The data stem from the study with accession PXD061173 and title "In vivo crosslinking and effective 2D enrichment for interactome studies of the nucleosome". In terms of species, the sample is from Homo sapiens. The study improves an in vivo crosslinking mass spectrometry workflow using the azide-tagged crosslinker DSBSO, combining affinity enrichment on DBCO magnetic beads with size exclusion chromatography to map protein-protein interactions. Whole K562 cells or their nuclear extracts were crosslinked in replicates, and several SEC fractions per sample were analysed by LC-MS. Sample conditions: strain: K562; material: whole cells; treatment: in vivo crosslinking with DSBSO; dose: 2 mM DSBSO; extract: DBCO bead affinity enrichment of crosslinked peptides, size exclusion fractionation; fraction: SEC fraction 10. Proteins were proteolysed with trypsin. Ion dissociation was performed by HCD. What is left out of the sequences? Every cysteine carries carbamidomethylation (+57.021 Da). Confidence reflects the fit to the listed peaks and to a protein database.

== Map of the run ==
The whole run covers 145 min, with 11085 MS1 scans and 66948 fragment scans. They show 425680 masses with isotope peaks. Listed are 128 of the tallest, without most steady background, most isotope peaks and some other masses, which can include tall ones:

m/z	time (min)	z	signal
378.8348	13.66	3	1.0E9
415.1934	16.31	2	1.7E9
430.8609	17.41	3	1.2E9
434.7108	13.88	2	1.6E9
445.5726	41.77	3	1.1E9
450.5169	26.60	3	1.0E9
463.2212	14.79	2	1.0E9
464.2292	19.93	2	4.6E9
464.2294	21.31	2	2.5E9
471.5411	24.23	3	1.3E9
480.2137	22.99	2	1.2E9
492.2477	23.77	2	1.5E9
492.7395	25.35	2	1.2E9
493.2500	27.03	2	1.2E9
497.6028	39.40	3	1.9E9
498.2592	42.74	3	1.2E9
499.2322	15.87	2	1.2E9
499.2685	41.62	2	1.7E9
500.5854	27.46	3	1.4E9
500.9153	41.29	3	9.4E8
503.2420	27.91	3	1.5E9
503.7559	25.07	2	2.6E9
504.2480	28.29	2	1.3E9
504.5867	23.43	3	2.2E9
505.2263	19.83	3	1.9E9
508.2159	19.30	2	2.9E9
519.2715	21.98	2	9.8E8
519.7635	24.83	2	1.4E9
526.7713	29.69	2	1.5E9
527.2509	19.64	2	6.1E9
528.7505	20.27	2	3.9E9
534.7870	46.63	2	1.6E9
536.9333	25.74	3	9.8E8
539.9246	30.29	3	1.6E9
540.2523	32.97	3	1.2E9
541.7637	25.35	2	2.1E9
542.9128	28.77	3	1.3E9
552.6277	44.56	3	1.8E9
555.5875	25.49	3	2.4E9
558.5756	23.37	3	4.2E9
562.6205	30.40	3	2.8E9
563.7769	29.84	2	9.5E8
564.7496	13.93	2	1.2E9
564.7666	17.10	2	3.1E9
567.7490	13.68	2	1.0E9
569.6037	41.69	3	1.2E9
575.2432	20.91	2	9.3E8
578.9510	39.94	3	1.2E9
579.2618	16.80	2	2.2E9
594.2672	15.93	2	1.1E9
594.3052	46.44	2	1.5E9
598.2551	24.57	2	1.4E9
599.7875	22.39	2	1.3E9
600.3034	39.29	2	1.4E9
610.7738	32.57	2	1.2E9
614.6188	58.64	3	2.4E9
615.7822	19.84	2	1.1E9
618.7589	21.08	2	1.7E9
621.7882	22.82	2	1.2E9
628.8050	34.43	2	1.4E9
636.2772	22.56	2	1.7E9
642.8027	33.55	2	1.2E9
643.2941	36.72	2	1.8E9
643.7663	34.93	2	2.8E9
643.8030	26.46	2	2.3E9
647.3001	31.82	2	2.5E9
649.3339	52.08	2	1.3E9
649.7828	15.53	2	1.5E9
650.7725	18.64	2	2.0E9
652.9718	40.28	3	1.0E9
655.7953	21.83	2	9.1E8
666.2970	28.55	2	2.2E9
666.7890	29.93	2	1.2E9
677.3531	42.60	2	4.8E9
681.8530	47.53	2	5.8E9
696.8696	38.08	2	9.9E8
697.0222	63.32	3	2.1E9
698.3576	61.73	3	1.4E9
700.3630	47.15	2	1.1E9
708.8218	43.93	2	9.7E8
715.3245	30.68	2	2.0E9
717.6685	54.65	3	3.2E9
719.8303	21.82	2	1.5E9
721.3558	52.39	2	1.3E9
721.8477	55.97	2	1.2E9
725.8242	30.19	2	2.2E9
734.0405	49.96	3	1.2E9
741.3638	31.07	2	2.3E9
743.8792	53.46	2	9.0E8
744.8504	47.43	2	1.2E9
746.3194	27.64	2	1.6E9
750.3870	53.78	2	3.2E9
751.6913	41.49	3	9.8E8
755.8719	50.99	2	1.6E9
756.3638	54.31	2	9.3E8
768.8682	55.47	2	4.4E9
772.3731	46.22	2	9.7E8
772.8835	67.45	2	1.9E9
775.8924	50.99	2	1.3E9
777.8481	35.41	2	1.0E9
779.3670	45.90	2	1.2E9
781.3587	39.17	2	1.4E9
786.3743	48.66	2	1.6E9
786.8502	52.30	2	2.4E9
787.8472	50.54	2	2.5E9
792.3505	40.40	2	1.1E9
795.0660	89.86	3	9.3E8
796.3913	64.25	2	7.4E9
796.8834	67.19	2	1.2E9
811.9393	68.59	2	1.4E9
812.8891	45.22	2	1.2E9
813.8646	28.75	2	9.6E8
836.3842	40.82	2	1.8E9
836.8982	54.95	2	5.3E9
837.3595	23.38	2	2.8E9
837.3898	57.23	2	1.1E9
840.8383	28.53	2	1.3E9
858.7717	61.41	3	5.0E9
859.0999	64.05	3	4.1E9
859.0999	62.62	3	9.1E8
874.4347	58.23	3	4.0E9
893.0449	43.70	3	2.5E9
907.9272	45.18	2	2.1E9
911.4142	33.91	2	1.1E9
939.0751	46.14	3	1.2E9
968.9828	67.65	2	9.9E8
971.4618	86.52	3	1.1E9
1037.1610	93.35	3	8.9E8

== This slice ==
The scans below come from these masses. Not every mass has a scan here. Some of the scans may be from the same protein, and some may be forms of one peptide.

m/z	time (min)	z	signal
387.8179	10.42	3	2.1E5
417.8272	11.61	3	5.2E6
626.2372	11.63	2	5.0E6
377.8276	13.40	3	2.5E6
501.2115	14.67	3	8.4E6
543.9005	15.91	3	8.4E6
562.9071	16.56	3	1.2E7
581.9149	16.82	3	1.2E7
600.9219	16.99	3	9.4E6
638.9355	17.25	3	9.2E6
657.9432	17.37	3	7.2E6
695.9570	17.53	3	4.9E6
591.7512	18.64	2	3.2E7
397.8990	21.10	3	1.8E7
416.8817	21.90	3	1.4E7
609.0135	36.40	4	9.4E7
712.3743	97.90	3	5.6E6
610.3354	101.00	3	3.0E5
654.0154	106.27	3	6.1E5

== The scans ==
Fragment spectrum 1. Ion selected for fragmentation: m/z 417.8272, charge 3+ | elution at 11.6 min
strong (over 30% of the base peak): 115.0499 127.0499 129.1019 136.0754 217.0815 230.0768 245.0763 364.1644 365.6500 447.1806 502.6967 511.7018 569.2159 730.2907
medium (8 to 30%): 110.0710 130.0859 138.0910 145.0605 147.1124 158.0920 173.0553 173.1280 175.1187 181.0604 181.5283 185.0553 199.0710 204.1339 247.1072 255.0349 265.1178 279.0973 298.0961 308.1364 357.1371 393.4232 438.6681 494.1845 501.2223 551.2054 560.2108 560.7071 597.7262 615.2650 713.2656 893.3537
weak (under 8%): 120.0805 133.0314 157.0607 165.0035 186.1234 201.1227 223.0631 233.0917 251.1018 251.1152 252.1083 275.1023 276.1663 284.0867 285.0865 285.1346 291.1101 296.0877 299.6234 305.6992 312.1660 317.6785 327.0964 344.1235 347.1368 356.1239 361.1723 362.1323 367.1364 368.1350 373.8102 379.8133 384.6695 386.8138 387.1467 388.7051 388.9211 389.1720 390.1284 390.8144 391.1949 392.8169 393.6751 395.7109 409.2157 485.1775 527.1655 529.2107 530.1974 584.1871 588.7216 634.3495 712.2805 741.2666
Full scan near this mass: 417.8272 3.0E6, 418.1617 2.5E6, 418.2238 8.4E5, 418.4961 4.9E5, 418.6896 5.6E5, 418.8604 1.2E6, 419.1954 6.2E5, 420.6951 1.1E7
Peptide: GGDEYDNHCGK (very strong)
From: Cation-dependent mannose-6-phosphate receptor (M6PR, P20645)
Marked peaks: immonium H at 110.0710, b2 at 115.0499, y1-H2O at 129.1019, y1-NH3 at 130.0859, immonium Y at 136.0754, internal GD-CO at 145.0605, y1 at 147.1124, internal GD at 173.0553, y2-H2O at 186.1234, y2 at 204.1339, internal DE-CO at 217.0815, b3 at 230.0768, internal DE at 245.0763, internal YD-CO at 251.1018, y4 2+ at 251.1152, internal NH at 252.1083, internal YD at 279.0973, internal HC at 298.0961, y5-NH3 2+ at 299.6234, y5 2+ at 308.1364, y3-NH3 at 347.1368, y6-NH3 2+ at 357.1371, y3 at 364.1644, y6 2+ at 365.6500, internal DNH at 367.1364, y9 3+ at 379.8133, y7-NH3 2+ at 438.6681, y7 2+ at 447.1806, y4 at 501.2223, y8-H2O 2+ at 502.6967, y8 2+ at 511.7018, internal DNHC at 527.1655, internal YDNH at 530.1974, y9-H2O 2+ at 560.2108, y9-NH3 2+ at 560.7071, y9 2+ at 569.2159, y10-H2O 2+ at 588.7216, y10 2+ at 597.7262, y5 at 615.2650, y6-H2O at 712.2805, y6-NH3 at 713.2656, y6 at 730.2907, y7 at 893.3537

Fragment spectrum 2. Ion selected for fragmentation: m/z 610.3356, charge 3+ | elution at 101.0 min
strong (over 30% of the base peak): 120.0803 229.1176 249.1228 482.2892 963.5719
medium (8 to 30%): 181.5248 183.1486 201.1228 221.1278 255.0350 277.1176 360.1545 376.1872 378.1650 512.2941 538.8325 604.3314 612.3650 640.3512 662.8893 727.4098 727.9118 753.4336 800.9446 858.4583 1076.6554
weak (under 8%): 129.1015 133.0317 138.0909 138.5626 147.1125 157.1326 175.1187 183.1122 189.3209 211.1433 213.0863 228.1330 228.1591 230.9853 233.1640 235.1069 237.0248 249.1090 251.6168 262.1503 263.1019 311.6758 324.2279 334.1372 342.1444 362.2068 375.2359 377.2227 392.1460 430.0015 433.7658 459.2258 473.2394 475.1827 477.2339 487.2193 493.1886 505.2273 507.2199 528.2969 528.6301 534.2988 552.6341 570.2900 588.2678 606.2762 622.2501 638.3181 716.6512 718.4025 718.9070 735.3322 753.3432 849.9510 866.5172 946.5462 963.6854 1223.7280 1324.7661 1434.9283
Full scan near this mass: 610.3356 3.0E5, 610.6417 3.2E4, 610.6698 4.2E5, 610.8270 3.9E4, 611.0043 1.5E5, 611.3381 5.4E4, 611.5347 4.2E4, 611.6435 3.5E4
Peptide: LDFETFLPILQHISR (very strong)
From: Myosin light chain 4 (MYL4, P12829)
Marked peaks: immonium F at 120.0803, y1 at 175.1187, internal LP-CO at 183.1486, a2 at 201.1228, internal LP at 211.1433, internal TF-CO at 221.1278, b2 at 229.1176, internal DF-CO at 235.1069, internal TF at 249.1228, y2 at 262.1503, internal DF at 263.1019, internal FE at 277.1176, y5-H2O 2+ at 311.6758, internal LPI at 324.2279, internal FET-H2O at 360.1545, internal TFL at 362.2068, y3 at 375.2359, b3 at 376.1872, y6 2+ at 377.2227, internal FET at 378.1650, internal DFE at 392.1460, y7 2+ at 433.7658, a4 at 477.2339, y8 2+ at 482.2892, b4-H2O at 487.2193, internal DFET at 493.1886, b4 at 505.2273, y4 at 512.2941, y13 3+ at 534.2988, y9 2+ at 538.8325, b5-H2O at 588.2678, prec-H2O 3+ at 604.3314, b5 at 606.2762, y10 2+ at 612.3650, y5 at 640.3512, y11 2+ at 662.8893, y12-H2O 2+ at 718.4025, y12 2+ at 727.4098, y12 2+ iso1 at 727.9118, b6-H2O at 735.3322, b6 at 753.3432, y6 at 753.4336, y13 2+ at 800.9446, y14-NH3 2+ at 849.9510, y14 2+ at 858.4583, y7 at 866.5172, y8-NH3 at 946.5462, y8 at 963.5719, y9 at 1076.6554, y10 at 1223.7280, y11 at 1324.7661

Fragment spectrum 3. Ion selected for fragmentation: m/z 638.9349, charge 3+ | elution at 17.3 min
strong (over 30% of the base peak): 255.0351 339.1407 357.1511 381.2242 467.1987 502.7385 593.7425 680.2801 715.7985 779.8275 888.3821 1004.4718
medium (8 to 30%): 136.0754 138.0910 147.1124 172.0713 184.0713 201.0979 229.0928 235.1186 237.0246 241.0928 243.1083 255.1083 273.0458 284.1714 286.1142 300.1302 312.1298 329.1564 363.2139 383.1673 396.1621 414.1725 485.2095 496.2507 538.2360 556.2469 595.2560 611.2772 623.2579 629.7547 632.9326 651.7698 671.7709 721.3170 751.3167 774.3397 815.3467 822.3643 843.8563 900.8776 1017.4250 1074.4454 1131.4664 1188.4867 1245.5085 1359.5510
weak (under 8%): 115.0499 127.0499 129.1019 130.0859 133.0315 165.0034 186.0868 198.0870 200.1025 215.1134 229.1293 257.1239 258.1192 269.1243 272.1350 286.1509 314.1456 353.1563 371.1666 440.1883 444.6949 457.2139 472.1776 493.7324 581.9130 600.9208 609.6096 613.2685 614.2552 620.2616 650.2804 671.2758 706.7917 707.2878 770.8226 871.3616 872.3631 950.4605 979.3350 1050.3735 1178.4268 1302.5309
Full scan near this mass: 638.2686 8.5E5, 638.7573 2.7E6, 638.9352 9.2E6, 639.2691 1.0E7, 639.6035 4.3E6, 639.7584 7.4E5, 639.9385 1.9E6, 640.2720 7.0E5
Peptide: GGGGGAGAAGGGGGGENYDDPHK (very strong)
From: Heterogeneous nuclear ribonucleoprotein L (HNRNPL, P14866)
Marked peaks: b2 at 115.0499, y1-H2O at 129.1019, y1-NH3 at 130.0859, immonium Y at 136.0754, y1 at 147.1124, b3 at 172.0713, internal GGA at 186.0868, internal AGA at 200.1025, a4 at 201.0979, b4 at 229.0928, internal PH at 235.1186, internal GGGA at 243.1083, internal GAGA at 257.1239, a5 at 258.1192, y2 at 284.1714, b5 at 286.1142, a6 at 329.1564, b6-H2O at 339.1407, b6 at 357.1511, y3-H2O at 363.2139, y3 at 381.2242, b7-H2O at 396.1621, b7 at 414.1725, y7 2+ at 444.6949, a8 at 457.2139, b8-H2O at 467.1987, b8 at 485.2095, y4 at 496.2507, b9-H2O at 538.2360, b9 at 556.2469, y20 3+ at 581.9130, b10-H2O at 595.2560, y21 3+ at 600.9208, y5 at 611.2772, b10 at 613.2685, y12-H2O 2+ at 614.2552, y12 2+ at 623.2579, prec-H2O 3+ at 632.9326, y13 2+ at 651.7698, y14-H2O 2+ at 671.2758, y14-NH3 2+ at 671.7709, y14 2+ at 680.2801, y15-H2O 2+ at 706.7917, y15-NH3 2+ at 707.2878, y15 2+ at 715.7985, y16 2+ at 751.3167, y17-H2O 2+ at 770.8226, y6 at 774.3397, y17 2+ at 779.8275, y18 2+ at 815.3467, y19 2+ at 843.8563, y7-NH3 at 871.3616, y20 2+ at 872.3631, y7 at 888.3821, y21 2+ at 900.8776, y8 at 1017.4250, y9 at 1074.4454, y10 at 1131.4664, y11 at 1188.4867, y12 at 1245.5085, y13 at 1302.5309, y14 at 1359.5510

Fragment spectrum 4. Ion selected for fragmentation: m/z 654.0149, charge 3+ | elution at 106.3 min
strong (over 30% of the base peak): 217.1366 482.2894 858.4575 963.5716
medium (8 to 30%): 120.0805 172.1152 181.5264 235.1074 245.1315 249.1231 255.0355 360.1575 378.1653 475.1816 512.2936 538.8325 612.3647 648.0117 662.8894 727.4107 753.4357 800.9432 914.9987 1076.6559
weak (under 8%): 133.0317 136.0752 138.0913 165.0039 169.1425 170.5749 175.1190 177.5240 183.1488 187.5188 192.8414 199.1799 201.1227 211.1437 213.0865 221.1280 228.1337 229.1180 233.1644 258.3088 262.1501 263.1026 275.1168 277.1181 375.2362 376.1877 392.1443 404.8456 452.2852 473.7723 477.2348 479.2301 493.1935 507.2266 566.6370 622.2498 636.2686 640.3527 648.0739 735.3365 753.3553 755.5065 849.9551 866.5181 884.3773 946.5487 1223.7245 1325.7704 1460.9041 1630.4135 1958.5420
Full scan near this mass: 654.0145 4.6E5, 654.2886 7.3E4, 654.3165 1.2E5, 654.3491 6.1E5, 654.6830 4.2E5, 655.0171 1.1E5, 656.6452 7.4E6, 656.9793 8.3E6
Against scan 2, the neutral mass is about 131.04 Da heavier. Shared peaks include scan 2's y9, y9 2+, y10, y10 2+, y11 2+, y12 2+, y13 2+ and y14 2+. Moved by the same mass: scan 2's b2 to 360.1575 (b3 here), b3 to 507.2266 (b4 here), b4 to 636.2686 (b5 here), b6 to 884.3773 (b7 here).
Peptide: MLDFETFLPILQHISR (very strong)
From: Myosin light chain 4 (MYL4, P12829)
Marked peaks: immonium F at 120.0805, y1 at 175.1190, internal LP-CO at 183.1488, internal IS at 201.1227, internal LP at 211.1437, a2 at 217.1366, internal TF-CO at 221.1280, internal LD at 229.1180, internal DF-CO at 235.1074, b2 at 245.1315, internal TF at 249.1231, y2 at 262.1501, internal DF at 263.1026, internal FE at 277.1181, b3 at 360.1575, y3 at 375.2362, internal LDF at 376.1877, internal FET at 378.1653, internal DFE at 392.1443, internal PILQ at 452.2852, y8-NH3 2+ at 473.7723, a4 at 479.2301, y8 2+ at 482.2894, internal DFET at 493.1935, b4 at 507.2266, y4 at 512.2936, y9 2+ at 538.8325, y10 2+ at 612.3647, b5 at 636.2686, y5 at 640.3527, prec-H2O 3+ at 648.0117, y11 2+ at 662.8894, y12 2+ at 727.4107, y6 at 753.4357, y13 2+ at 800.9432, b14 2+ at 849.9551, y14 2+ at 858.4575, y7 at 866.5181, b7 at 884.3773, y15 2+ at 914.9987, y8-NH3 at 946.5487, y8 at 963.5716, y9 at 1076.6559, y10 at 1223.7245

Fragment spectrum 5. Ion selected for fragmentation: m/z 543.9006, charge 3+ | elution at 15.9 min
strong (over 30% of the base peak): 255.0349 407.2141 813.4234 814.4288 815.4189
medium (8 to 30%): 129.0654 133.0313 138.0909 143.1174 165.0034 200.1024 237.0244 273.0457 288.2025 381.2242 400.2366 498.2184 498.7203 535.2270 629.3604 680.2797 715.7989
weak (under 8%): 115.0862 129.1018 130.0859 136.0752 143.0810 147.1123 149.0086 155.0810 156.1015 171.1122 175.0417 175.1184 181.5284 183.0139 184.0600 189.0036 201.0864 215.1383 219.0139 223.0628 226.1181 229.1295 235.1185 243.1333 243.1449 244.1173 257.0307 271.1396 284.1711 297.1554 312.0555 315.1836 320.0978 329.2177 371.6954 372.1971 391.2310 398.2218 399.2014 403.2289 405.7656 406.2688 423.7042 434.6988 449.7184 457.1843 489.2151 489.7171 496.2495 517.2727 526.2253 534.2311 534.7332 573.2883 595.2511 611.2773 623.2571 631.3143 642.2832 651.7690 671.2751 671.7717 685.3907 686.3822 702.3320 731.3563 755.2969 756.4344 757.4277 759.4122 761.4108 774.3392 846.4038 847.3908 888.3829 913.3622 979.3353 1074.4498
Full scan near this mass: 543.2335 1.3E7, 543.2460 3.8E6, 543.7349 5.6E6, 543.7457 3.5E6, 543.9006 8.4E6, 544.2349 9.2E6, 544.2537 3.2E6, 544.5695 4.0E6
Against scan 3, the neutral mass is about 285.10 Da lighter. Shared peaks include scan 3's y5, y6, y7, y9, y12 2+, y13 2+, y14 2+ and y15 2+. Shifted by that mass: scan 3's b7 to 129.0654 (b2 here), b8 to 200.1024 (b3 here), b9 to 271.1396 (b4 here).
Peptide: AGAAGGGGGGENYDDPHK (very strong)
From: Heterogeneous nuclear ribonucleoprotein L (HNRNPL, P14866)
Marked peaks: b2 at 129.0654, y1-H2O at 129.1018, y1-NH3 at 130.0859, immonium Y at 136.0752, y1 at 147.1123, b3 at 200.1024, a4 at 243.1449, b4 at 271.1396, y2 at 284.1711, y3 at 381.2242, y4 at 496.2495, b10-H2O at 595.2511, y5 at 611.2773, y12 2+ at 623.2571, y13 2+ at 651.7690, y14-H2O 2+ at 671.2751, y14-NH3 2+ at 671.7717, y14 2+ at 680.2797, y15 2+ at 715.7989, y6 at 774.3392, y7 at 888.3829, y9 at 1074.4498

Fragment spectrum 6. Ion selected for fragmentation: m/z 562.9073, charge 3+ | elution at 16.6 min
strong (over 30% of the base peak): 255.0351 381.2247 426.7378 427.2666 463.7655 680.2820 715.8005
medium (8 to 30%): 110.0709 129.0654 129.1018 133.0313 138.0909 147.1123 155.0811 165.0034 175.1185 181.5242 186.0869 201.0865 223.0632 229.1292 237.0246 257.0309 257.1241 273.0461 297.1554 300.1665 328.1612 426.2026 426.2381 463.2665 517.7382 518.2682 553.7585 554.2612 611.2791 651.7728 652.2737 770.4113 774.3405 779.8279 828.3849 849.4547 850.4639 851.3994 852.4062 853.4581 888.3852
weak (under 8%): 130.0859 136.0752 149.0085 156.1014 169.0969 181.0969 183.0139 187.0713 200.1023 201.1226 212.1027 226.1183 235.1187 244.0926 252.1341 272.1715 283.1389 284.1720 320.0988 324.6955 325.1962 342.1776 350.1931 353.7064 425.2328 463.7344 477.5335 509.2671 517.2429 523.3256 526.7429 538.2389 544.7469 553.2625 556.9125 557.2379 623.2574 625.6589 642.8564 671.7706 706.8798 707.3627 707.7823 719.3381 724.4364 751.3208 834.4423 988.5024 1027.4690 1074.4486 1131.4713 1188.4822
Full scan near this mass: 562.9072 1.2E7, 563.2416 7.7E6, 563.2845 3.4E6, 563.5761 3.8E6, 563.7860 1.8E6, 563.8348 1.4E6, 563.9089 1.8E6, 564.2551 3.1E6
Relative to scan 5, the neutral mass is about 57.02 Da heavier. Recurring here: that scan's y5, y6, y7, y9, y12 2+, y13 2+, y14 2+ and y15 2+. Shifted by that mass: scan 5's b2 to 186.0869 (b3 here), b3 to 257.1241 (b4 here), b4 to 328.1612 (b5 here).
Peptide: GAGAAGGGGGGENYDDPHK (very strong)
From: Heterogeneous nuclear ribonucleoprotein L (HNRNPL, P14866)
Marked peaks: immonium H at 110.0709, b2 at 129.0654, y1-H2O at 129.1018, y1-NH3 at 130.0859, immonium Y at 136.0752, y1 at 147.1123, b3 at 186.0869, internal AGA at 200.1023, a4 at 229.1292, internal GGE at 244.0926, b4 at 257.1241, y2 at 284.1720, a5 at 300.1665, b5 at 328.1612, y3 at 381.2247, b9-H2O at 538.2389, prec-NH3 3+ at 557.2379, y5 at 611.2791, y12 2+ at 623.2574, y13 2+ at 651.7728, b11-H2O at 652.2737, y14-NH3 2+ at 671.7706, y14 2+ at 680.2820, y15 2+ at 715.8005, y16 2+ at 751.3208, y6 at 774.3405, y17 2+ at 779.8279, y7 at 888.3852, y9 at 1074.4486, y10 at 1131.4713, y11 at 1188.4822

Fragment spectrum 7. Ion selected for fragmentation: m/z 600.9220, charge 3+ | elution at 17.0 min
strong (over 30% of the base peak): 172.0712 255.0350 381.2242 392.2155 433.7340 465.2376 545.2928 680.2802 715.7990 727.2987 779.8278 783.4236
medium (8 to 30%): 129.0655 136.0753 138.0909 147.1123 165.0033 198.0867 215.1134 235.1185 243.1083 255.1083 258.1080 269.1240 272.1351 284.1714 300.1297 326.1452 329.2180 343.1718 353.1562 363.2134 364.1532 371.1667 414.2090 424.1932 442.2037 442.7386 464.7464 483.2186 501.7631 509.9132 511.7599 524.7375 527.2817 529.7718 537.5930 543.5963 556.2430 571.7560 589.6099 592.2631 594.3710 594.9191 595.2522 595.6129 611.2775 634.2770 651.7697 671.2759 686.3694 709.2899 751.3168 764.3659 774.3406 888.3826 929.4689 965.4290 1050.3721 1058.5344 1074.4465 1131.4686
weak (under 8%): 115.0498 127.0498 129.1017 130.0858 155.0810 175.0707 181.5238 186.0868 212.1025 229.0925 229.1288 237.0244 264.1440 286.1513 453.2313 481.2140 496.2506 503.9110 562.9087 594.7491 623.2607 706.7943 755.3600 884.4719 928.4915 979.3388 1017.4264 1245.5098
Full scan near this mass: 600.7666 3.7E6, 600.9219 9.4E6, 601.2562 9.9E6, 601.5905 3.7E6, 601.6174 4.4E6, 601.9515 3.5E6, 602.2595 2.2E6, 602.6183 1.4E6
Compared with scan 3, this peptide measures about 114.04 Da lighter. The peaks in common include that scan's y10, y12, y12 2+, y13 2+, y14 2+, y15 2+, y16 2+ and y17 2+. Shifted by that mass, divided by the ion's charge: scan 3's b6 to 243.1083 (b4 here), b7 to 300.1297 (b5 here), b8 to 371.1667 (b6 here), b9 to 442.2037 (b7 here), y21 3+ to 562.9087 (y19 3+ here).
Peptide: GGGAGAAGGGGGGENYDDPHK (very strong)
From: Heterogeneous nuclear ribonucleoprotein L (HNRNPL, P14866)
Marked peaks: b2 at 115.0498, internal GA at 129.0655, y1-H2O at 129.1017, y1-NH3 at 130.0858, immonium Y at 136.0753, y1 at 147.1123, b3 at 172.0712, internal GGA at 186.0868, a4 at 215.1134, internal GGGG at 229.0925, internal PH at 235.1185, b4 at 243.1083, a5 at 272.1351, y2 at 284.1714, b5 at 300.1297, a6 at 343.1718, b6-H2O at 353.1562, y3-H2O at 363.2134, b6 at 371.1667, y3 at 381.2242, a7 at 414.2090, b7-H2O at 424.1932, b7 at 442.2037, b8-H2O at 481.2140, y4 at 496.2506, b9 at 556.2430, y19 3+ at 562.9087, y11 2+ at 594.7491, prec-H2O 3+ at 594.9191, prec-H2O 3+ iso1 at 595.2522, y5 at 611.2775, y12 2+ at 623.2607, y13 2+ at 651.7697, y14-H2O 2+ at 671.2759, y14 2+ at 680.2802, y15-H2O 2+ at 706.7943, y15 2+ at 715.7990, y16 2+ at 751.3168, y6 at 774.3406, y17 2+ at 779.8278, y7 at 888.3826, y8 at 1017.4264, y9 at 1074.4465, y10 at 1131.4686, y12 at 1245.5098

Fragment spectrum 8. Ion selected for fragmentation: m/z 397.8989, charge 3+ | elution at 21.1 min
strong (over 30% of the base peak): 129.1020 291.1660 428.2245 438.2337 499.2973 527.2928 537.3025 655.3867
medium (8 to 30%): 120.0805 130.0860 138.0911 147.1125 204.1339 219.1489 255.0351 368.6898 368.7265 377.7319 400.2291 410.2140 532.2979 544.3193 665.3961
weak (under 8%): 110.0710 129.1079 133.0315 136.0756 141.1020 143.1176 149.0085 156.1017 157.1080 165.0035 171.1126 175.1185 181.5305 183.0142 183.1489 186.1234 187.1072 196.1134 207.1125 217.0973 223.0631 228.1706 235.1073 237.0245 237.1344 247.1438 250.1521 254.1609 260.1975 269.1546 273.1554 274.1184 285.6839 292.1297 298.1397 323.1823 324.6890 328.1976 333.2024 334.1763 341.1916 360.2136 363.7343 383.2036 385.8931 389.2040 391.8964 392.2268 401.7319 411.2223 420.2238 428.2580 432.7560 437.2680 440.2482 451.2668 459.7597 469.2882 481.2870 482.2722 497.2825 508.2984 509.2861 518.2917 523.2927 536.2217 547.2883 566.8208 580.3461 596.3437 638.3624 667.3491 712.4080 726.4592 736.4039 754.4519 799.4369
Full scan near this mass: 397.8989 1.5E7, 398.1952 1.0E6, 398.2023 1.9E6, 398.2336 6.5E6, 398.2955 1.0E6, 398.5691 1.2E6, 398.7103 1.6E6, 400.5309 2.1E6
Peptide: RPSSVKVFSGK (very strong)
From: Heterogeneous nuclear ribonucleoprotein L (HNRNPL, P14866)
Marked peaks: immonium F at 120.0805, y1-H2O at 129.1020, y1-NH3 at 130.0860, y1 at 147.1125, y2-H2O at 186.1234, y2-NH3 at 187.1072, y2 at 204.1339, internal FS-CO at 207.1125, internal FS-H2O at 217.0973, internal VF-CO at 219.1489, internal VK at 228.1706, internal FS at 235.1073, b2-NH3 at 237.1344, internal VF at 247.1438, b2 at 254.1609, y5 2+ at 269.1546, y3-H2O at 273.1554, internal FSG-H2O at 274.1184, y3 at 291.1660, internal FSG at 292.1297, b3-H2O at 323.1823, y6-NH3 2+ at 324.6890, b6 2+ at 328.1976, y6 2+ at 333.2024, internal VFS at 334.1763, b3 at 341.1916, b7-H2O 2+ at 368.7265, b7 2+ at 377.7319, prec-H2O 3+ at 391.8964, prec-NH3 3+ at 392.2268, a4 at 400.2291, b4-H2O at 410.2140, y4-H2O at 420.2238, b4 at 428.2245, y4 at 438.2337, b8 2+ at 451.2668, a5 at 499.2973, b5-H2O at 509.2861, y10 2+ at 518.2917, b10 2+ at 523.2927, b5 at 527.2928, y5 at 537.3025, prec 2+ at 596.3437, b6-NH3 at 638.3624, b6 at 655.3867, y6 at 665.3961, a7 at 726.4592, b7 at 754.4519

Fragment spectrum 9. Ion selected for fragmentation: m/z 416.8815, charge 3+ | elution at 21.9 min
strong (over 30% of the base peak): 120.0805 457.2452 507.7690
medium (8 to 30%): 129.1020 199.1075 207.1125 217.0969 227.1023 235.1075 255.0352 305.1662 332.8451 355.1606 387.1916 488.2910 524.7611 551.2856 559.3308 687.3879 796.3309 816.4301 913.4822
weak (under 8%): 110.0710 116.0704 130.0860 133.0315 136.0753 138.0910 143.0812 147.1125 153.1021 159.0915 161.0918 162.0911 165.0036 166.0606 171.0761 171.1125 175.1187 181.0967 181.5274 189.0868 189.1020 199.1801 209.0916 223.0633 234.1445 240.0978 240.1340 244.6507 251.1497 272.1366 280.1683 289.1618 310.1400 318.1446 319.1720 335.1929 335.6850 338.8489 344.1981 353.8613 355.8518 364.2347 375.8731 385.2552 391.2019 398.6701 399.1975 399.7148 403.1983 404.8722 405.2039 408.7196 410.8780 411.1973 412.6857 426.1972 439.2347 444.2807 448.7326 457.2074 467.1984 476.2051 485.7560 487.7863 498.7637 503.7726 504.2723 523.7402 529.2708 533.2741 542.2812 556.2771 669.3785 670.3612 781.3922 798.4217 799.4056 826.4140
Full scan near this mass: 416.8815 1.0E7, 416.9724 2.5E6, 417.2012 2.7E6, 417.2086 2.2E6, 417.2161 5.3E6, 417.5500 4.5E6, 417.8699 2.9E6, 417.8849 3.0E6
Peptide: FSTPEQAAKNR (very strong)
From: Heterogeneous nuclear ribonucleoprotein L (HNRNPL, P14866)
Marked peaks: immonium F at 120.0805, internal AA at 143.0812, internal ST-CO at 161.0918, internal ST-H2O at 171.0761, internal TP-CO at 171.1125, y1 at 175.1187, internal TP-H2O at 181.0967, internal ST at 189.0868, internal TP at 199.1075, a2 at 207.1125, internal PE-H2O at 209.0916, b2-H2O at 217.0969, internal PE at 227.1023, b2 at 235.1075, y4 2+ at 244.6507, y2-NH3 at 272.1366, y5 2+ at 280.1683, y2 at 289.1618, y8 3+ at 305.1662, b3-H2O at 318.1446, y6-NH3 2+ at 335.6850, y9 3+ at 338.8489, y6 2+ at 344.1981, internal PEQ at 355.1606, y7-H2O 2+ at 399.7148, y7 2+ at 408.7196, prec-H2O 3+ at 410.8780, internal PEQA at 426.1972, y8-NH3 2+ at 448.7326, y8 2+ at 457.2452, y4 at 488.2910, y9-H2O 2+ at 498.7637, y9 2+ at 507.7690, y10-H2O 2+ at 542.2812, y10 2+ at 551.2856, y5 at 559.3308, y6-NH3 at 670.3612, y6 at 687.3879, y7-H2O at 798.4217, y7-NH3 at 799.4056, y7 at 816.4301, y8 at 913.4822

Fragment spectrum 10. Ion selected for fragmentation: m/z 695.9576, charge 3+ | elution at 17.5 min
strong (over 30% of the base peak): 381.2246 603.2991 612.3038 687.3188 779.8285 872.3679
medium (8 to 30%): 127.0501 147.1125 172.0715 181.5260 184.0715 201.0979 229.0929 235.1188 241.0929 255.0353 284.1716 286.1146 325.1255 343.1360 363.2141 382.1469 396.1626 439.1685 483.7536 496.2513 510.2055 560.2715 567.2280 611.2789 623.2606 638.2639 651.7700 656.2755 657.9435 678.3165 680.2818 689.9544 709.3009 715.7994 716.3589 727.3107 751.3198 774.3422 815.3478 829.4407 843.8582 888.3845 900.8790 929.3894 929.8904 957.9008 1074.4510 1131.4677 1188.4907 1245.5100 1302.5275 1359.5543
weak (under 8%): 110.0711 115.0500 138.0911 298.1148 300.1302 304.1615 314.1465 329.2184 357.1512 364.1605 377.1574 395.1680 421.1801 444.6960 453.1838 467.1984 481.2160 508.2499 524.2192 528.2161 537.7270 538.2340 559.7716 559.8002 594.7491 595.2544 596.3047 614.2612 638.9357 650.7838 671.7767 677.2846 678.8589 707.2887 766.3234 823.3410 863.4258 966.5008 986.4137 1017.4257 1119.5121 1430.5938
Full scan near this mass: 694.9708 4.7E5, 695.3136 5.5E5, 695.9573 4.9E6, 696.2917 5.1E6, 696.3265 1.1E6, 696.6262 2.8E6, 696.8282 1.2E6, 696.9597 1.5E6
Relative to scan 3, this peptide measures about 171.07 Da heavier. Shared peaks include that scan's y14 2+, y15 2+, y16 2+, y17 2+, y18 2+, y19 2+, y20 2+ and y21 2+. Moved by the same mass, divided by the ion's charge: scan 3's b6 to 528.2161 (b9 here), b8 to 656.2755 (b11 here), b9 to 727.3107 (b12 here), y20 3+ to 638.9357 (y23 3+ here), y21 3+ to 657.9435 (y24 3+ here).
Peptide: GGGGGGGGAGAAGGGGGGENYDDPHK (very strong)
From: Heterogeneous nuclear ribonucleoprotein L (HNRNPL, P14866)
Marked peaks: immonium H at 110.0711, b2 at 115.0500, y1 at 147.1125, b3 at 172.0715, a4 at 201.0979, b4 at 229.0929, internal PH at 235.1188, y2 at 284.1716, b5 at 286.1146, b6-H2O at 325.1255, b6 at 343.1360, y3-H2O at 363.2141, y3 at 381.2246, b7-H2O at 382.1469, b8-H2O at 439.1685, y7 2+ at 444.6960, y4 at 496.2513, b9-H2O at 510.2055, b9 at 528.2161, y9 2+ at 537.7270, b10-H2O at 567.2280, y11 2+ at 594.7491, y11 2+ iso1 at 595.2544, y5 at 611.2789, y12 2+ at 623.2606, b11-H2O at 638.2639, y23 3+ at 638.9357, y13 2+ at 651.7700, b11 at 656.2755, y24 3+ at 657.9435, y14 2+ at 680.2818, prec-H2O 3+ at 689.9544, y15-NH3 2+ at 707.2887, b12-H2O at 709.3009, y15 2+ at 715.7994, b12 at 727.3107, y16 2+ at 751.3198, b13-H2O at 766.3234, y6 at 774.3422, y17 2+ at 779.8285, y18 2+ at 815.3478, b14-H2O at 823.3410, y19 2+ at 843.8582, y20 2+ at 872.3679, y7 at 888.3845, y21 2+ at 900.8790, y22 2+ at 929.3894, y22 2+ iso1 at 929.8904, y23 2+ at 957.9008, y24 2+ at 986.4137, y8 at 1017.4257, y9 at 1074.4510, y10 at 1131.4677, y11 at 1188.4907, y12 at 1245.5100, y13 at 1302.5275, y14 at 1359.5543, y15 at 1430.5938

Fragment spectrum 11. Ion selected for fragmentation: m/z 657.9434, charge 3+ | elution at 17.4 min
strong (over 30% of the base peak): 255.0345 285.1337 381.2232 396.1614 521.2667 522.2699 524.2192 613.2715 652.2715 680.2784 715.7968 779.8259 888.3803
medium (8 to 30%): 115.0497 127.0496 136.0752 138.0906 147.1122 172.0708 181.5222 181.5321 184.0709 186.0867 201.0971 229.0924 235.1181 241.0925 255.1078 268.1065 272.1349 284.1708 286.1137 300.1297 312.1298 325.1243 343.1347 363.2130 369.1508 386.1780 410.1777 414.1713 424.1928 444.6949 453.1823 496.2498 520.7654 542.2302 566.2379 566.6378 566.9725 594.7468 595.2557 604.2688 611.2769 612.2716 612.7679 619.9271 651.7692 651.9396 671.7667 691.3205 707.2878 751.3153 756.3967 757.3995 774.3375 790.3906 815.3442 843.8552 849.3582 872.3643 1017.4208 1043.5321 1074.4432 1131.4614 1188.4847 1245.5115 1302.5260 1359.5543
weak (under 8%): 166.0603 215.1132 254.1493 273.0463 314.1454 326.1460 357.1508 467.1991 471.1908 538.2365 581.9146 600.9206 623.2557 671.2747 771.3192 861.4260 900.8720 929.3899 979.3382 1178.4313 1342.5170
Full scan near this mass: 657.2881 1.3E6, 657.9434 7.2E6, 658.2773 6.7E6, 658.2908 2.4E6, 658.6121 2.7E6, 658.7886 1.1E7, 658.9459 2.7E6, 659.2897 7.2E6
Against scan 3, this peptide measures about 57.03 Da heavier. The peaks in common include scan 3's y15 2+, y16 2+, y17 2+, y18 2+, y19 2+, y20 2+, y21 2+ and y21 3+. Shifted by that mass: scan 3's b6 to 414.1713 (b7 here), b7 to 471.1908 (b8 here), b8 to 542.2302 (b9 here), b9 to 613.2715 (b10 here).
Peptide: GGGGGGAGAAGGGGGGENYDDPHK (very strong)
From: Heterogeneous nuclear ribonucleoprotein L (HNRNPL, P14866)
Marked peaks: b2 at 115.0497, immonium Y at 136.0752, y1 at 147.1122, b3 at 172.0708, internal GGA at 186.0867, a4 at 201.0971, b4 at 229.0924, internal PH at 235.1181, y2 at 284.1708, b5 at 286.1137, b6-H2O at 325.1243, b6 at 343.1347, y3-H2O at 363.2130, y3 at 381.2232, a7 at 386.1780, b7-H2O at 396.1614, b7 at 414.1713, y7 2+ at 444.6949, b8-H2O at 453.1823, b8 at 471.1908, y4 at 496.2498, b9-H2O at 524.2192, b9 at 542.2302, y10 2+ at 566.2379, y11 2+ at 594.7468, b10-H2O at 595.2557, y21 3+ at 600.9206, y5 at 611.2769, b10 at 613.2715, y22 3+ at 619.9271, y12 2+ at 623.2557, y13 2+ at 651.7692, prec-H2O 3+ at 651.9396, prec-NH3 3+ at 652.2715, y14-H2O 2+ at 671.2747, y14-NH3 2+ at 671.7667, y14 2+ at 680.2784, y15-NH3 2+ at 707.2878, y15 2+ at 715.7968, y16 2+ at 751.3153, y17-NH3 2+ at 771.3192, y6 at 774.3375, y17 2+ at 779.8259, y18 2+ at 815.3442, y19 2+ at 843.8552, y20 2+ at 872.3643, y7 at 888.3803, y21 2+ at 900.8720, y22 2+ at 929.3899, y8 at 1017.4208, y9 at 1074.4432, y10 at 1131.4614, y11 at 1188.4847, y12 at 1245.5115, y13 at 1302.5260, y14-NH3 at 1342.5170, y14 at 1359.5543

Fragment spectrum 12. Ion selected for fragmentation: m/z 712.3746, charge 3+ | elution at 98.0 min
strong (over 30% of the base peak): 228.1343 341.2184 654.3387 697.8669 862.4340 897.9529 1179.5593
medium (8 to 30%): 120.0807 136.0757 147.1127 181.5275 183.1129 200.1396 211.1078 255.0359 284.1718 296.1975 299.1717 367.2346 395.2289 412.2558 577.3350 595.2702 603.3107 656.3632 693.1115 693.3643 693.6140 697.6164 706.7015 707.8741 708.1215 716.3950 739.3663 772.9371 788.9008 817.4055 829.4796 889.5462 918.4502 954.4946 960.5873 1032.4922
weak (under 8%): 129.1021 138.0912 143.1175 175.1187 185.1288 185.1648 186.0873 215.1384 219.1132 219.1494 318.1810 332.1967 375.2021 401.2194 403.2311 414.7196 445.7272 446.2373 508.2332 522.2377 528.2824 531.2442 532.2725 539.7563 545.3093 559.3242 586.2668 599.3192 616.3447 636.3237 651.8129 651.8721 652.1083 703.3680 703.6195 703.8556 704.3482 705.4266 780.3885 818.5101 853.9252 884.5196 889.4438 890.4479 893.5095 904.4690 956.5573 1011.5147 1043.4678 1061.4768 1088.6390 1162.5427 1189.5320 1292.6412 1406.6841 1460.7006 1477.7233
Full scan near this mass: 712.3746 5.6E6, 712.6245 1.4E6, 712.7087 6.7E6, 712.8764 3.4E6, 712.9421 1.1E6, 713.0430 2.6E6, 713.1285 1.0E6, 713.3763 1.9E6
Peptide: LNLAFVANLFNTYPCLHK (very strong)
From: Plastin-1 (PLS1, Q14651)
Marked peaks: immonium F at 120.0807, y1-H2O at 129.1021, immonium Y at 136.0757, y1 at 147.1127, internal LA at 185.1288, internal AN at 186.0873, a2 at 200.1396, b2-NH3 at 211.1078, internal AF at 219.1132, b2 at 228.1343, y2 at 284.1718, internal NLA at 299.1717, internal AFV at 318.1810, internal LAF at 332.1967, b3 at 341.2184, internal NLF at 375.2021, b4-NH3 at 395.2289, b4 at 412.2558, internal NLAF at 446.2373, y8-NH3 2+ at 508.2332, b5 at 559.3242, y5 at 654.3387, prec-NH3 3+ at 706.7015, y12 2+ at 739.3663, y13-NH3 2+ at 780.3885, y13 2+ at 788.9008, y6 at 817.4055, y14-NH3 2+ at 853.9252, y14 2+ at 862.4340, y15-NH3 2+ at 889.4438, y15 2+ at 897.9529, y7 at 918.4502, y16 2+ at 954.4946, b9 at 956.5573, y17 2+ at 1011.5147, y8 at 1032.4922, y9-NH3 at 1162.5427, y9 at 1179.5593, y10 at 1292.6412, y11 at 1406.6841, y12-NH3 at 1460.7006, y12 at 1477.7233

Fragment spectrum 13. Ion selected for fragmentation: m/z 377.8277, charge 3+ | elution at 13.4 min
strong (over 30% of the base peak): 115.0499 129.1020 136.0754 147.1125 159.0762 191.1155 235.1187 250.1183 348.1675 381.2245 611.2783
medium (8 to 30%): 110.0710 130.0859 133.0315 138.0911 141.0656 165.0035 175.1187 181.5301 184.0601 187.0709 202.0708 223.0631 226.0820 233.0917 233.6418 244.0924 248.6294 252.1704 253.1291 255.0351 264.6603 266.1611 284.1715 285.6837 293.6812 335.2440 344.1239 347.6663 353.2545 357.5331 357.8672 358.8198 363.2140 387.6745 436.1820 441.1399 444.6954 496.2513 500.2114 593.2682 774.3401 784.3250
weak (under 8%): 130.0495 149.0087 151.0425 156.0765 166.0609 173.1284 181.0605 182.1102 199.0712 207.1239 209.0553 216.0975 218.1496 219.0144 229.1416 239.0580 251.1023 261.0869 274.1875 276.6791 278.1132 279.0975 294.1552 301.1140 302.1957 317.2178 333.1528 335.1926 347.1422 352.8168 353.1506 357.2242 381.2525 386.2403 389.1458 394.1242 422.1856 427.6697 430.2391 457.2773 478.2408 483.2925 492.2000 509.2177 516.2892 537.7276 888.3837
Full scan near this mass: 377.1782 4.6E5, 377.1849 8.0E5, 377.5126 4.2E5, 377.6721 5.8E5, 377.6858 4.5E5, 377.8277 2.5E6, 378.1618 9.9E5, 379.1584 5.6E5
Against scan 5, this peptide measures about 498.22 Da lighter. Shared peaks include scan 5's y1, y2, y3, y4, y5, y6 and y7.
Peptide: GGENYDDPHK (very strong)
From: Heterogeneous nuclear ribonucleoprotein L (HNRNPL, P14866)
Marked peaks: immonium H at 110.0710, b2 at 115.0499, y1-H2O at 129.1020, y1-NH3 at 130.0859, immonium Y at 136.0754, y1 at 147.1125, internal GE-CO at 159.0762, internal GE at 187.0709, y3 2+ at 191.1155, internal PH-CO at 207.1239, a3 at 216.0975, b3-H2O at 226.0820, internal PH at 235.1187, b3 at 244.0924, y4 2+ at 248.6294, internal NY-CO at 250.1183, internal YD-CO at 251.1023, y2-H2O at 266.1611, internal NY at 278.1132, internal YD at 279.0975, y2 at 284.1715, internal GEN at 301.1140, y9 3+ at 358.8198, y3-H2O at 363.2140, y3 at 381.2245, y6 2+ at 387.6745, internal YDD at 394.1242, y7-NH3 2+ at 436.1820, y7 2+ at 444.6954, y4-H2O at 478.2408, y4 at 496.2513, y8-H2O 2+ at 500.2114, y8 2+ at 509.2177, y9 2+ at 537.7276, y5-H2O at 593.2682, y5 at 611.2783, y6 at 774.3401, y7 at 888.3837

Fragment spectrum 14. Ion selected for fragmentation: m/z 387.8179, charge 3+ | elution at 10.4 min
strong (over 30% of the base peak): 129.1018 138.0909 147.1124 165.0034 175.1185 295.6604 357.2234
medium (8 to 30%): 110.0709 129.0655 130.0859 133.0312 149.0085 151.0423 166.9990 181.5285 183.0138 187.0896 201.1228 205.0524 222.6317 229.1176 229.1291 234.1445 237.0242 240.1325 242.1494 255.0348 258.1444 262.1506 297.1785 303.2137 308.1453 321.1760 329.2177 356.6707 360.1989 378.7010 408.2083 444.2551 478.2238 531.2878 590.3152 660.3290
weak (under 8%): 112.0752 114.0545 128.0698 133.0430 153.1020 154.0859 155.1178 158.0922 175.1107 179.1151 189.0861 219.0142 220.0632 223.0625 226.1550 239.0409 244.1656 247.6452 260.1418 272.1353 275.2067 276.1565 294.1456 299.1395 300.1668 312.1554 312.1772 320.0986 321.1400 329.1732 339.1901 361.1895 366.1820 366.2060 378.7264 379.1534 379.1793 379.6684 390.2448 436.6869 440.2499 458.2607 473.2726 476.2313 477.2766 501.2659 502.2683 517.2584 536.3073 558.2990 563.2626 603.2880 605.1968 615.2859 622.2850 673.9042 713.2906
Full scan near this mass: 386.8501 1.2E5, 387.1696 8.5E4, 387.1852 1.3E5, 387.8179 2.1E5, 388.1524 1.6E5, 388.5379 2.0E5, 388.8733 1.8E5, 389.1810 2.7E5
Peptide: ECCPHSTDR (moderate)
From: Heterogeneous nuclear ribonucleoprotein K (HNRNPK, P61978), if the peptide is right
Marked peaks: immonium H at 110.0709, immonium C(cam) at 133.0430, y1-NH3 at 158.0922, y1 at 175.1185, y2-H2O at 272.1353, y5-H2O 2+ at 299.1395, y5 2+ at 308.1453, y6 2+ at 356.6707, y7 2+ at 436.6869, y4 at 478.2238, y5 at 615.2859

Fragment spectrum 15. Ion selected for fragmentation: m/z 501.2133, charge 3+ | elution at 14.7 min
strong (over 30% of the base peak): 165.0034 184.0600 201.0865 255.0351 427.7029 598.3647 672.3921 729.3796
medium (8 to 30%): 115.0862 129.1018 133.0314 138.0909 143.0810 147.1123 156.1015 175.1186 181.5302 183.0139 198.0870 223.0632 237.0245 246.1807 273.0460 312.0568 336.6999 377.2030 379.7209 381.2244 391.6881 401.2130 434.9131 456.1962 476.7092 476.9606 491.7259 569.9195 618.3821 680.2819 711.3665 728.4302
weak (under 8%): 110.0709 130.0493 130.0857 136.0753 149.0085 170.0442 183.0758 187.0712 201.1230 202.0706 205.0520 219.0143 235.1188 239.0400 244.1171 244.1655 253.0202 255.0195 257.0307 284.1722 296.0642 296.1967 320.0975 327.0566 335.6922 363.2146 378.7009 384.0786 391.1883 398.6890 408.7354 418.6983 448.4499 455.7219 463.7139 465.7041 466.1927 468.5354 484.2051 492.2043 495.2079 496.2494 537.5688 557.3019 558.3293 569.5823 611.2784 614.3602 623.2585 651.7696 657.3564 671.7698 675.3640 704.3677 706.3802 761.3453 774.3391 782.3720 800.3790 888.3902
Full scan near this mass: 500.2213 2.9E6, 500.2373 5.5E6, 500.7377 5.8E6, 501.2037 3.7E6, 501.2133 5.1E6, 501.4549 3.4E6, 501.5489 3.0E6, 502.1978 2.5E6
Relative to scan 5, the neutral mass is about 128.06 Da lighter. Shared peaks include that scan's y3, y4, y5, y6, y7, y12 2+, y13 2+ and y14 2+. Shifted by that mass: scan 5's b4 to 143.0810 (b2 here).
Peptide: AAGGGGGGENYDDPHK (strong)
From: Heterogeneous nuclear ribonucleoprotein L (HNRNPL, P14866)
Marked peaks: immonium H at 110.0709, a2 at 115.0862, y1-H2O at 129.1018, y1-NH3 at 130.0857, immonium Y at 136.0753, b2 at 143.0810, y1 at 147.1123, y2 at 284.1722, y3-H2O at 363.2146, y3 at 381.2244, prec-H2O 3+ at 495.2079, y4 at 496.2494, y5 at 611.2784, y12 2+ at 623.2585, y13 2+ at 651.7696, y14-NH3 2+ at 671.7698, y14 2+ at 680.2819, y6 at 774.3391, y7 at 888.3902

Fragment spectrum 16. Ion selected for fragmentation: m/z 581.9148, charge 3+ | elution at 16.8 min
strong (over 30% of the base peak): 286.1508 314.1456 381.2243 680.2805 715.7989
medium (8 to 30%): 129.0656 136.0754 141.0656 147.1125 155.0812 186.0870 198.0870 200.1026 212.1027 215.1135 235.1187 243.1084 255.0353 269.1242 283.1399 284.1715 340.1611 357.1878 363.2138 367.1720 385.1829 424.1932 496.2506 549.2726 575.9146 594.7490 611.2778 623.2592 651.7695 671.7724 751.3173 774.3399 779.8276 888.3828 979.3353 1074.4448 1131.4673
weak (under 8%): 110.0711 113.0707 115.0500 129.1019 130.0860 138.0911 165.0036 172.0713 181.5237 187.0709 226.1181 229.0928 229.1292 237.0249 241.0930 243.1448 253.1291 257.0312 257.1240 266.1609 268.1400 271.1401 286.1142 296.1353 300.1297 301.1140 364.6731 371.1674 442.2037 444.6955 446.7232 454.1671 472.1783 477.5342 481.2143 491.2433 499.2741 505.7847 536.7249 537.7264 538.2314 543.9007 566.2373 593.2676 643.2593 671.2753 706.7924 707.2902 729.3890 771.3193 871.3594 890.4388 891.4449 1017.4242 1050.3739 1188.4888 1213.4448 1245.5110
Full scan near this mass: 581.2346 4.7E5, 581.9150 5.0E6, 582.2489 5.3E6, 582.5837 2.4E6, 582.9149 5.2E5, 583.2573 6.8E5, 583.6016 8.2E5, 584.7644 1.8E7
Relative to scan 7, this peptide measures about 57.02 Da lighter. The peaks in common include that scan's y11 2+, y12, y12 2+, y13 2+, y14 2+, y15 2+, y16 2+ and y17 2+. Shifted by that mass, divided by the ion's charge: scan 7's b4 to 186.0870 (b3 here), b5 to 243.1084 (b4 here), b6 to 314.1456 (b5 here), b7 to 385.1829 (b6 here), y19 3+ to 543.9007 (y18 3+ here).
Peptide: GGAGAAGGGGGGENYDDPHK (very strong)
From: Heterogeneous nuclear ribonucleoprotein L (HNRNPL, P14866)
Marked peaks: immonium H at 110.0711, b2 at 115.0500, internal GA at 129.0656, y1-H2O at 129.1019, y1-NH3 at 130.0860, immonium Y at 136.0754, y1 at 147.1125, internal GGG at 172.0713, b3 at 186.0870, internal GE at 187.0709, internal AGA at 200.1026, a4 at 215.1135, internal GGGG at 229.0928, internal PH at 235.1187, b4 at 243.1084, internal GAGA at 257.1240, y2-H2O at 266.1609, internal AGAA at 271.1401, y2 at 284.1715, a5 at 286.1508, b5-H2O at 296.1353, internal GEN at 301.1140, b5 at 314.1456, a6 at 357.1878, y3-H2O at 363.2138, b6-H2O at 367.1720, y3 at 381.2243, b6 at 385.1829, b7-H2O at 424.1932, b7 at 442.2037, y7 2+ at 444.6955, b8-H2O at 481.2143, y4 at 496.2506, y9 2+ at 537.7264, b9-H2O at 538.2314, y18 3+ at 543.9007, y10 2+ at 566.2373, prec-H2O 3+ at 575.9146, y5-H2O at 593.2676, y11 2+ at 594.7490, y5 at 611.2778, y12 2+ at 623.2592, y13-NH3 2+ at 643.2593, y13 2+ at 651.7695, y14-H2O 2+ at 671.2753, y14-NH3 2+ at 671.7724, y14 2+ at 680.2805, y15-H2O 2+ at 706.7924, y15-NH3 2+ at 707.2902, y15 2+ at 715.7989, y16 2+ at 751.3173, y17-NH3 2+ at 771.3193, y6 at 774.3399, y17 2+ at 779.8276, y7-NH3 at 871.3594, y7 at 888.3828, y8 at 1017.4242, y9 at 1074.4448, y10 at 1131.4673, y11 at 1188.4888, y12 at 1245.5110

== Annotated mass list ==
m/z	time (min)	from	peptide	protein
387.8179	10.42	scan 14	ECCPHSTDR (uncertain)	HNRNPK, if the peptide is right
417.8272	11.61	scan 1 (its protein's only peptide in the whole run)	GGDEYDNHCGK	M6PR (rests on one peptide)
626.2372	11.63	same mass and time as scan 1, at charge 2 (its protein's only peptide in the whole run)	GGDEYDNHCGK	M6PR (rests on one peptide)
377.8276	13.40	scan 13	GGENYDDPHK	HNRNPL
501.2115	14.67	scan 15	AAGGGGGGENYDDPHK	HNRNPL
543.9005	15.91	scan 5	AGAAGGGGGGENYDDPHK	HNRNPL
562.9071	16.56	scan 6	GAGAAGGGGGGENYDDPHK	HNRNPL
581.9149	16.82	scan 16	GGAGAAGGGGGGENYDDPHK	HNRNPL
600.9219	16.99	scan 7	GGGAGAAGGGGGGENYDDPHK	HNRNPL
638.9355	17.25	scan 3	GGGGGAGAAGGGGGGENYDDPHK	HNRNPL
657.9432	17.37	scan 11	GGGGGGAGAAGGGGGGENYDDPHK	HNRNPL
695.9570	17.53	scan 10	GGGGGGGGAGAAGGGGGGENYDDPHK	HNRNPL
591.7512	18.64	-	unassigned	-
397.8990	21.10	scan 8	RPSSVKVFSGK	HNRNPL
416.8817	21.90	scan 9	FSTPEQAAKNR	HNRNPL
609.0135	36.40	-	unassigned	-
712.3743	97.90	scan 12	LNLAFVANLFNTYPCLHK	PLS1
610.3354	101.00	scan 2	LDFETFLPILQHISR	MYL4
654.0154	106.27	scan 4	MLDFETFLPILQHISR	MYL4

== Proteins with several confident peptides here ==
- Scans 2 and 4: 2 peptides of Myosin light chain 4 (MYL4, P12829). These scans cover residues 110-125 of its 197 residues.
- Scans 3, 5, 6, 7, 8, 9, 10, 11, 13, 15 and 16: 11 peptides of Heterogeneous nuclear ribonucleoprotein L (HNRNPL, P14866). These scans cover residues 72-97, 485-495 and 528-538 of its 589 residues.